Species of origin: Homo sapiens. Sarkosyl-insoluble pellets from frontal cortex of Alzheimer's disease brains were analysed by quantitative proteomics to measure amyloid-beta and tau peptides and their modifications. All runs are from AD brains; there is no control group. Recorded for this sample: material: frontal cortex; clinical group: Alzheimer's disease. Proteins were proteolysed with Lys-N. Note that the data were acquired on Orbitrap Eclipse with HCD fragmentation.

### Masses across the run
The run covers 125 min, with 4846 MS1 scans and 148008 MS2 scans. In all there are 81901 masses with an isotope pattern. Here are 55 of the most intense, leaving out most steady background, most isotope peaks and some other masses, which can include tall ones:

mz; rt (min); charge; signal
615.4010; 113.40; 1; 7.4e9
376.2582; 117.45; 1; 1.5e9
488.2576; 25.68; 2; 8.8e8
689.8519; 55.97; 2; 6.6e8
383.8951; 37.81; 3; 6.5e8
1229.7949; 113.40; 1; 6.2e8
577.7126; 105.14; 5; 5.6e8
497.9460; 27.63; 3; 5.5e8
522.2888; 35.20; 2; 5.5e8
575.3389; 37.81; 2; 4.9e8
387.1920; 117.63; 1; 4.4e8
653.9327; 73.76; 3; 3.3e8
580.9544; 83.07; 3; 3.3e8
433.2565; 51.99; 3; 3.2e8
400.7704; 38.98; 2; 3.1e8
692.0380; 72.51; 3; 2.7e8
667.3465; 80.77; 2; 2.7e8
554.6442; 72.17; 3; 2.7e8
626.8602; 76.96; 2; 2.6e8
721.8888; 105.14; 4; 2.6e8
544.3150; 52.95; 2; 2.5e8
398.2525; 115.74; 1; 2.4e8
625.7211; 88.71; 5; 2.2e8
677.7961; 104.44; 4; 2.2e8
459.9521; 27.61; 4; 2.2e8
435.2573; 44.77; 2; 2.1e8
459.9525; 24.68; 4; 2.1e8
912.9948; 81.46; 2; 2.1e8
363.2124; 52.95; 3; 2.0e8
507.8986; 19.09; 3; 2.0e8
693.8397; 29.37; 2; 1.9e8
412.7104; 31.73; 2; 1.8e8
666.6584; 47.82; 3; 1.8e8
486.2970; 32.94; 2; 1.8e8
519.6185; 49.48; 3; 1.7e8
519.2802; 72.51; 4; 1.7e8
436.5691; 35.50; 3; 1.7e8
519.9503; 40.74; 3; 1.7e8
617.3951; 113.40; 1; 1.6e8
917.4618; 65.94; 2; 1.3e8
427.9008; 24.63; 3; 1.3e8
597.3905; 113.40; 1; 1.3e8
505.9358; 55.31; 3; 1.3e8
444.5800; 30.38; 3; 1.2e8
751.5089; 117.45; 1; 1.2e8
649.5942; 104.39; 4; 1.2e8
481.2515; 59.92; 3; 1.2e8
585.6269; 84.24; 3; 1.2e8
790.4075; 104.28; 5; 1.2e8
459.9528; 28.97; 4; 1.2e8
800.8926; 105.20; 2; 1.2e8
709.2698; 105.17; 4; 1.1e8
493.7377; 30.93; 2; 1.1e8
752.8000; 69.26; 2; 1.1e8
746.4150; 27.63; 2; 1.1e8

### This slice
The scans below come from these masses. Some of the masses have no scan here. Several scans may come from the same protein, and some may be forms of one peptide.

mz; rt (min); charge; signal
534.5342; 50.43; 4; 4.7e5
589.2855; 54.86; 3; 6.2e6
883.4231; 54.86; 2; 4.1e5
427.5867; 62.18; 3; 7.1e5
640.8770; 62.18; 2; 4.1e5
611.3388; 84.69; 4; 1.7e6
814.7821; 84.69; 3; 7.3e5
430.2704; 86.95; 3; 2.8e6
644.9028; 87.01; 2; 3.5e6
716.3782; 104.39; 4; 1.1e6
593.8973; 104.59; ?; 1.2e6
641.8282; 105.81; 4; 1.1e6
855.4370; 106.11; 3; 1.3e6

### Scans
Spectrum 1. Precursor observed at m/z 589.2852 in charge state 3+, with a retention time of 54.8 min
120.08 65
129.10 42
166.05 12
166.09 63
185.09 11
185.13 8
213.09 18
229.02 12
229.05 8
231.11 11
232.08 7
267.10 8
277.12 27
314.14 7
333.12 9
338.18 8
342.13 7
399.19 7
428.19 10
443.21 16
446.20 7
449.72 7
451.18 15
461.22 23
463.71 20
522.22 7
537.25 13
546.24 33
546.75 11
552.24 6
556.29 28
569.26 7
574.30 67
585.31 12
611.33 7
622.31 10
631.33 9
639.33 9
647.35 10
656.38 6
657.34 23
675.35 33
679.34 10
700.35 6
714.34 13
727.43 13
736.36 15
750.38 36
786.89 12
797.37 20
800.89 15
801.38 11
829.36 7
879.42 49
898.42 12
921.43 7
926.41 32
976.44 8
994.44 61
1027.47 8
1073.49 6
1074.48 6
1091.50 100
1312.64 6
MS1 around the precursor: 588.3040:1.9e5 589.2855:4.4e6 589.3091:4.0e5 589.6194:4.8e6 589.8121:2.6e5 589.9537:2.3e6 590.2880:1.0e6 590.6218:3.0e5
Candidates, best first:
1) KC[+57.0215]ATITPDEARVEEF | very high, 99%
Peaks accounted for:
y_1: 166.09
y_5: 679.34
y_6: 750.38
y_7: 879.42
y_8: 994.44
y_9: 1091.50
y_9 2+: 546.24
b_4: 461.22
b_4 2+: 231.11
b_5: 574.30
b_6: 675.35
b_6 2+: 338.18
b_11 2+: 622.31
b_13 2+: 736.36
b_14 2+: 800.89
y_2-H2O: 277.12
y_8-H2O: 976.44
y_9-H2O: 1073.49
y_9-NH3: 1074.48
y_9-H2O 2+: 537.25
b_4-H2O: 443.21
b_5-H2O: 556.29
b_6-H2O: 657.34
a_6: 647.35
int. PD-CO: 185.09
int. PD: 213.09
int. C[+57.0215]A: 232.08
int. TPD: 314.14
int. C[+57.0215]AT: 333.12
int. PDE: 342.13
int. C[+57.0215]ATI: 446.20
int. PDEAR: 569.26
imm(F): 120.08

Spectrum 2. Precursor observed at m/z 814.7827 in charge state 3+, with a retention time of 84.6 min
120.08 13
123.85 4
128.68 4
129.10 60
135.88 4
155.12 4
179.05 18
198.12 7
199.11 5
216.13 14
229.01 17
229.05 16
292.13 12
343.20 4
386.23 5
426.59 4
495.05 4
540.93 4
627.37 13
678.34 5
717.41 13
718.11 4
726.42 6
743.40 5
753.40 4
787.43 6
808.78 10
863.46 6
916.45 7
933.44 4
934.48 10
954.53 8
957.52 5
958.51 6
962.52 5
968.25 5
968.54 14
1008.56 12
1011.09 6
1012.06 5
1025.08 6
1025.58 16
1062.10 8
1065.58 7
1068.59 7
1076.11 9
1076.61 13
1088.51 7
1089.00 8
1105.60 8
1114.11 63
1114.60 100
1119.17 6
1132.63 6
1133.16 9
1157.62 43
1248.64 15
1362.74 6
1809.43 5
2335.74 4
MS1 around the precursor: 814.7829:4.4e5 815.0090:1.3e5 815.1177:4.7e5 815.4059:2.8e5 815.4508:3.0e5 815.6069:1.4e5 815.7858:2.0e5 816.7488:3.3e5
Candidates, best first:
1) KSPNGTIRNILGGTVFREPIIC[+57.0215] | high, 90%
Peaks accounted for:
y_1: 179.05
y_2: 292.13
y_6: 787.43
y_7: 934.48
y_11: 1248.64
y_18 2+: 1008.56
y_19 2+: 1065.58
y_20 2+: 1114.11
y_21 2+: 1157.62
b_2: 216.13
b_9: 968.54
b_20 2+: 1076.11
b_21 2+: 1132.63
y_20-NH3 2+: 1105.60
b_2-H2O: 198.12
b_2-NH3: 199.11
b_18-NH3 2+: 962.52
parent-H2O 3+: 808.78
imm(F): 120.08
b_20 2+ M+1: 1076.61

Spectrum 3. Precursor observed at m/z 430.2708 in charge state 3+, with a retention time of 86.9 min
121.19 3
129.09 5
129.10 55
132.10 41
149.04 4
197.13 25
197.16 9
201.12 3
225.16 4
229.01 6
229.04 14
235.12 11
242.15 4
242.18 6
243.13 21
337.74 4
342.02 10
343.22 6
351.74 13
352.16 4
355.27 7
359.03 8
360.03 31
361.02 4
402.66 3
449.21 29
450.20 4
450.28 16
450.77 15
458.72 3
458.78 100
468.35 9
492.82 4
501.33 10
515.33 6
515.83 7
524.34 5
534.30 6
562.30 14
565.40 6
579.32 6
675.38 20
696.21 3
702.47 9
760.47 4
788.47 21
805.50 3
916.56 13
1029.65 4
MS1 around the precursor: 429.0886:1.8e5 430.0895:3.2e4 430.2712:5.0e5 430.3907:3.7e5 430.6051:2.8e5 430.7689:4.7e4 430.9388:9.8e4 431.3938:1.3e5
Candidates, best first:
1) KLILPHVDIQL | very high, 99%
Peaks accounted for:
y_1: 132.10
b_2: 242.18
b_3: 355.27
b_4: 468.35
b_5: 565.40
b_6: 702.47
b_6 2+: 351.74
b_8: 916.56
b_8 2+: 458.78
b_9: 1029.65
b_9 2+: 515.33
y_2-NH3: 243.13
b_2-NH3: 225.16
b_6-NH3 2+: 343.22
b_8-NH3 2+: 450.28
int. PH: 235.12
int. HVD: 352.16
int. PHVD: 449.21
int. PHVDI: 562.30
b_9 2+ M+1: 515.83

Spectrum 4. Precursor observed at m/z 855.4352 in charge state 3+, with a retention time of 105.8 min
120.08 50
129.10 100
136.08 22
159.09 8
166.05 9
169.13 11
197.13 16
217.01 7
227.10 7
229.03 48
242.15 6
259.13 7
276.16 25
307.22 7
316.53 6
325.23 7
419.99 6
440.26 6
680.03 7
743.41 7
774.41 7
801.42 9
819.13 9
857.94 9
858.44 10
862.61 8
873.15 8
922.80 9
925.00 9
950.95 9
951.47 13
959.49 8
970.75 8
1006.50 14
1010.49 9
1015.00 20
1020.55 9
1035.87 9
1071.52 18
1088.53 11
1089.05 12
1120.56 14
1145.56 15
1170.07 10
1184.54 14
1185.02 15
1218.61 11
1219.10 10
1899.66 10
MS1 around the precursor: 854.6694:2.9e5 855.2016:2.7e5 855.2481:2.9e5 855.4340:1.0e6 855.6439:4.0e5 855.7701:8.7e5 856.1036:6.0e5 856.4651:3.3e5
Candidates, best first:
1) KPVVEMDGDEMTRIIWQFIKE | high, 90%
Peaks accounted for:
y_2: 276.16
y_16 2+: 1006.50
y_18 2+: 1120.56
y_19 2+: 1170.07
y_20 2+: 1218.61
b_3: 325.23
b_15 2+: 857.94
b_16 2+: 950.95
b_17 2+: 1015.00
b_18 2+: 1088.53
y_2-NH3: 259.13
b_3-H2O: 307.22
imm(F): 120.08
imm(W): 159.09
b_15 2+ M+1: 858.44

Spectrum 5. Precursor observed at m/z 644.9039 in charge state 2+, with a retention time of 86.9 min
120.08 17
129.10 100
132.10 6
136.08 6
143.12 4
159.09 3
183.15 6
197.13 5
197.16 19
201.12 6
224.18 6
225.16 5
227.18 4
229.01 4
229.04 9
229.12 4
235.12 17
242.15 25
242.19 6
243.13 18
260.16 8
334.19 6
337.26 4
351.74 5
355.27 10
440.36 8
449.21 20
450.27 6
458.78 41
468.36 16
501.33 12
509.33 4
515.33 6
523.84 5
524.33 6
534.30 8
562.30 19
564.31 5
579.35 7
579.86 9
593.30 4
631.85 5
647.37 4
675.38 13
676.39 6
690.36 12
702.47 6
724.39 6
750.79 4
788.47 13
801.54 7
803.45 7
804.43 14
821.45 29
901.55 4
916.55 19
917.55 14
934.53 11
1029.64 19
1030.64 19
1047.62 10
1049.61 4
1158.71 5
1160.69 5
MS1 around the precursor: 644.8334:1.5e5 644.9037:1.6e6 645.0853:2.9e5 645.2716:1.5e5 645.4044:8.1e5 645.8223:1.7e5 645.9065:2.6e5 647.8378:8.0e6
Same neutral mass as scan 3, in a different charge state and at about the same time. Shared peaks include scan 3's b_4, b_6, b_6 2+, b_8, b_8 2+, b_9, b_9 2+ and y_1.
Candidates, best first:
1) KLILPHVDIQL | very high, 99%
Peaks accounted for:
y_1: 132.10
y_2: 260.16
y_6: 724.39
y_7: 821.45
y_8: 934.53
y_9: 1047.62
y_10: 1160.69
b_2: 242.19
b_3: 355.27
b_4: 468.36
b_6: 702.47
b_6 2+: 351.74
b_7: 801.54
b_8: 916.55
b_8 2+: 458.78
b_9: 1029.64
b_9 2+: 515.33
b_10 2+: 579.35
y_2-H2O: 242.15
y_2-NH3: 243.13
y_7-H2O: 803.45
y_7-NH3: 804.43
b_2-H2O: 224.18
b_2-NH3: 225.16
b_3-H2O: 337.26
b_8-NH3 2+: 450.27
a_4: 440.36
int. PHV: 334.19
int. PHVD: 449.21
int. PHVDI: 562.30
int. PHVDIQ: 690.36
b_9 M+1: 1030.64

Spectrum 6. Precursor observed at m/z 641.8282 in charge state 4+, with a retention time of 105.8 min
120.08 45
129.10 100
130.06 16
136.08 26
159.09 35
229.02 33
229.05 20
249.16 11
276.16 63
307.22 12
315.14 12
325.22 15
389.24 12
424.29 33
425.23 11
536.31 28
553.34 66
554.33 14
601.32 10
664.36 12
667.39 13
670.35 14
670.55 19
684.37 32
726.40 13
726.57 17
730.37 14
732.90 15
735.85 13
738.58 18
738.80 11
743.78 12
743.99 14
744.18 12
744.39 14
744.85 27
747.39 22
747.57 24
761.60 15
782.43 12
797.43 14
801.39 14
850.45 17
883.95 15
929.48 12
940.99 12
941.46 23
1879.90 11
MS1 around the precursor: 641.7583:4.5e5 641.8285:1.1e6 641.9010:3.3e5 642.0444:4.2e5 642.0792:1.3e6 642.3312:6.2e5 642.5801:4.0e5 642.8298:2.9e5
Candidates, best first:
1) KPVVEMDGDEMTRIIWQFIKE | very high, 99%
Peaks accounted for:
y_2: 276.16
y_3: 389.24
y_4: 536.31
y_5: 664.36
y_6: 850.45
y_10 2+: 667.39
y_11 2+: 732.90
y_12 2+: 797.43
b_3: 325.22
b_4: 424.29
b_5: 553.34
b_6: 684.37
b_13 2+: 744.85
b_14 2+: 801.39
b_3-H2O: 307.22
b_13-H2O 2+: 735.85
int. WQ: 315.14
imm(F): 120.08
imm(W): 159.09

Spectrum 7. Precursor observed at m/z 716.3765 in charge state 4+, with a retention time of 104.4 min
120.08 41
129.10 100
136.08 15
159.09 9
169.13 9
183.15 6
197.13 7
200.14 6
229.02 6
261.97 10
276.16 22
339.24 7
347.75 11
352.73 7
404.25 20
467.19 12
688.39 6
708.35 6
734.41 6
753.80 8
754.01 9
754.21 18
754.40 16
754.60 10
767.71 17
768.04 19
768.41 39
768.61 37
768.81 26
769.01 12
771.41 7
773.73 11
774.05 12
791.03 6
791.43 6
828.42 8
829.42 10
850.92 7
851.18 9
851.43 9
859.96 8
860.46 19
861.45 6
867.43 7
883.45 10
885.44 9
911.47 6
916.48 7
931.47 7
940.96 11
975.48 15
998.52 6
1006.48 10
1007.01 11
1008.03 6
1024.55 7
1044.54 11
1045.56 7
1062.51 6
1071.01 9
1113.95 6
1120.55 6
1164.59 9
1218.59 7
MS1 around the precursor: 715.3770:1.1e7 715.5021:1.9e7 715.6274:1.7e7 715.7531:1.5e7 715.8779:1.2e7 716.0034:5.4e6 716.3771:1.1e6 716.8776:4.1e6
Relative to scan 4, the neutral mass is about 298.19 Da heavier. The peaks in common include that scan's y_2, y_16 2+, y_18 2+ and y_20 2+. Shifted by that mass, divided by the ion's charge: that scan's b_15 2+ to 1007.01 (b_18 2+ here).
Candidates, best first:
1) KVAKPVVEMDGDEMTRIIWQFIKE | high, 90%
Peaks accounted for:
y_2: 276.16
y_14 2+: 883.45
y_15 2+: 940.96
y_16 2+: 1006.48
y_17 2+: 1071.01
y_18 2+: 1120.55
y_20 2+: 1218.59
b_18 2+: 1007.01
b_16-NH3 2+: 885.44
b_18-NH3 2+: 998.52
imm(F): 120.08
imm(W): 159.09

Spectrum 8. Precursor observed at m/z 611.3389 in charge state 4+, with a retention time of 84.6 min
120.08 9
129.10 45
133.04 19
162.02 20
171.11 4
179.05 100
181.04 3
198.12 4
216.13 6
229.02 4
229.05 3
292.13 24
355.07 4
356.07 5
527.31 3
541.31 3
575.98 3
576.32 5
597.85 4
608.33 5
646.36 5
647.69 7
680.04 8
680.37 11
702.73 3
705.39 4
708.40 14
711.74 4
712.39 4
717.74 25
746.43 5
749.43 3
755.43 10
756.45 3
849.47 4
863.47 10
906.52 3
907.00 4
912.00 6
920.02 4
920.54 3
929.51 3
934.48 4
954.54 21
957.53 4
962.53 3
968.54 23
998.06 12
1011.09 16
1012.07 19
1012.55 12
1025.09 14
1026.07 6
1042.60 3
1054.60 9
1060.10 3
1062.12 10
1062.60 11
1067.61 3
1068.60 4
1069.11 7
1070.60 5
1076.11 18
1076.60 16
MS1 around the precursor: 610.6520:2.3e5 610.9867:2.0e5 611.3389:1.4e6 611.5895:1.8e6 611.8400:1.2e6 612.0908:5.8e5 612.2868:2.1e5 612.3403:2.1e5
The same neutral mass as scan 2, in a different charge state and at about the same time. The peaks in common include scan 2's b_2, b_9, b_20 2+, y_1, y_2 and y_7.
Candidates, best first:
1) KSPNGTIRNILGGTVFREPIIC[+57.0215] | very high, 99%
Peaks accounted for:
y_1: 179.05
y_2: 292.13
y_7: 934.48
y_16 2+: 929.51
b_2: 216.13
b_9: 968.54
b_10 2+: 541.31
b_11 2+: 597.85
b_14 2+: 705.39
b_17 2+: 906.52
b_18 3+: 647.69
b_19 3+: 680.04
b_20 2+: 1076.11
b_20 3+: 717.74
b_21 3+: 755.43
b_2-H2O: 198.12
b_7-H2O: 680.37
b_13-NH3 2+: 646.36
b_18-NH3 2+: 962.53
b_20-NH3 2+: 1067.61
int. LG: 171.11
imm(F): 120.08
imm(C(cam)): 133.04

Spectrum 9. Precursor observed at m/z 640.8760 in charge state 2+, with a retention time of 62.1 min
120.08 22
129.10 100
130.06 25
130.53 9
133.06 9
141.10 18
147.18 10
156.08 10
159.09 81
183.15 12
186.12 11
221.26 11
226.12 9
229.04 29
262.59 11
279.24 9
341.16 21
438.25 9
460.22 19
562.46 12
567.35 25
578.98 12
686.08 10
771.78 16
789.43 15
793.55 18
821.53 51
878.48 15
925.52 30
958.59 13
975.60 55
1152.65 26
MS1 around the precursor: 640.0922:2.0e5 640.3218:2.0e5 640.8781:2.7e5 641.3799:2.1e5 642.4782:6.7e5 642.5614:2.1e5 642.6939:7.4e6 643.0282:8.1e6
Candidates, best first:
1) KNIPRLVPGWT | high, 90%
Peaks accounted for:
y_4: 460.22
y_8: 925.52
y_10: 1152.65
b_7: 821.53
b_9: 975.60
b_2-NH3: 226.12
b_9-NH3: 958.59
int. PGW: 341.16
imm(W): 159.09

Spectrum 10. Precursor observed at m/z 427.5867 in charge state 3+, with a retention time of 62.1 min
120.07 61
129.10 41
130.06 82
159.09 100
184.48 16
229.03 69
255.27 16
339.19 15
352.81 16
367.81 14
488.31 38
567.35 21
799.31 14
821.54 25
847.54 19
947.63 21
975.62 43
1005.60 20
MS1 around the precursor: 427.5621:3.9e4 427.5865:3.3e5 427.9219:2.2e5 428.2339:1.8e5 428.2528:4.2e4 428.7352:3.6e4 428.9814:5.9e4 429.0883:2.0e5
Candidates, best first:
1) KNIPRLVPGWT | high, 90%
Peaks accounted for:
y_1: 120.07
b_7: 821.54
b_9: 975.62
b_9 2+: 488.31
imm(W): 159.09

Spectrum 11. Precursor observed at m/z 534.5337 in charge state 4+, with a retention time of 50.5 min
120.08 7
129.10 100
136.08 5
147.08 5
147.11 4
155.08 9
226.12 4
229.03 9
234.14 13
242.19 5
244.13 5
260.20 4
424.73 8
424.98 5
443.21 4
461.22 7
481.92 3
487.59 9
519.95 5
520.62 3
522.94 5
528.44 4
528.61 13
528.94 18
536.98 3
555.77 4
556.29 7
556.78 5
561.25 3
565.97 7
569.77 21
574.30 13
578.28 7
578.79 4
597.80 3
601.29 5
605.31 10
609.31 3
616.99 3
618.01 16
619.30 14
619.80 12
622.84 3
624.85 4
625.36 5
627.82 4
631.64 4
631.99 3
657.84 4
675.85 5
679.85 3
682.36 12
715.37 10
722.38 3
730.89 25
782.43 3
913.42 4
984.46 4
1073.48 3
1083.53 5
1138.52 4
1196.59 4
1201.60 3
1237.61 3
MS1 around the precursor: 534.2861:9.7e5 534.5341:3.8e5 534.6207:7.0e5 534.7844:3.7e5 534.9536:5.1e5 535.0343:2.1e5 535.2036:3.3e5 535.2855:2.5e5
Relative to scan 1, this peptide measures about 369.27 Da heavier. The peaks in common include scan 1's b_4 and b_5. Moved by the same mass, divided by the ion's charge: scan 1's y_9 2+ to 730.89 (y_12 2+ here).
Candidates, best first:
1) KC[+57.0215]ATITPDEARVEEFKLK | high, 90%
Peaks accounted for:
y_1: 147.11
y_2: 260.20
y_10 2+: 624.85
y_11 2+: 682.36
y_12 2+: 730.89
y_12 3+: 487.59
b_4: 461.22
b_5: 574.30
y_1-H2O: 129.10
y_2-H2O: 242.19
y_12-NH3 2+: 722.38
b_4-H2O: 443.21
b_5-H2O: 556.29
imm(F): 120.08
y_10 2+ M+1: 625.36

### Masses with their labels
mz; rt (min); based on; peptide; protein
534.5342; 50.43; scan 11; KC[+57.0215]ATITPDEARVEEFKLK; IDH2
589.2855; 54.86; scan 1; KC[+57.0215]ATITPDEARVEEF; IDH2
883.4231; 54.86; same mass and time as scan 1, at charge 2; KC[+57.0215]ATITPDEARVEEF; IDH2
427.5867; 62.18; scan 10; KNIPRLVPGWT; IDH2
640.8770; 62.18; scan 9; KNIPRLVPGWT; IDH2
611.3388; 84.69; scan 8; KSPNGTIRNILGGTVFREPIIC[+57.0215]; IDH2
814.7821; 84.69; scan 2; KSPNGTIRNILGGTVFREPIIC[+57.0215]; IDH2
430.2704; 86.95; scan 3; KLILPHVDIQL; IDH2
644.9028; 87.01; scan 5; KLILPHVDIQL; IDH2
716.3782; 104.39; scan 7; KVAKPVVEMDGDEMTRIIWQFIKE; IDH2
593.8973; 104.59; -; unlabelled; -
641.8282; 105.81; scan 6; KPVVEMDGDEMTRIIWQFIKE; IDH2
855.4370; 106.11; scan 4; KPVVEMDGDEMTRIIWQFIKE; IDH2

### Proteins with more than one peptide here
- Scans 1, 2, 3, 4, 5, 6, 7, 8, 9, 10 and 11: 7 peptides of Isocitrate dehydrogenase [NADP], mitochondrial (IDH2, P48735). These scans cover residues 45-79, 112-129 and 133-165 of its 452 residues.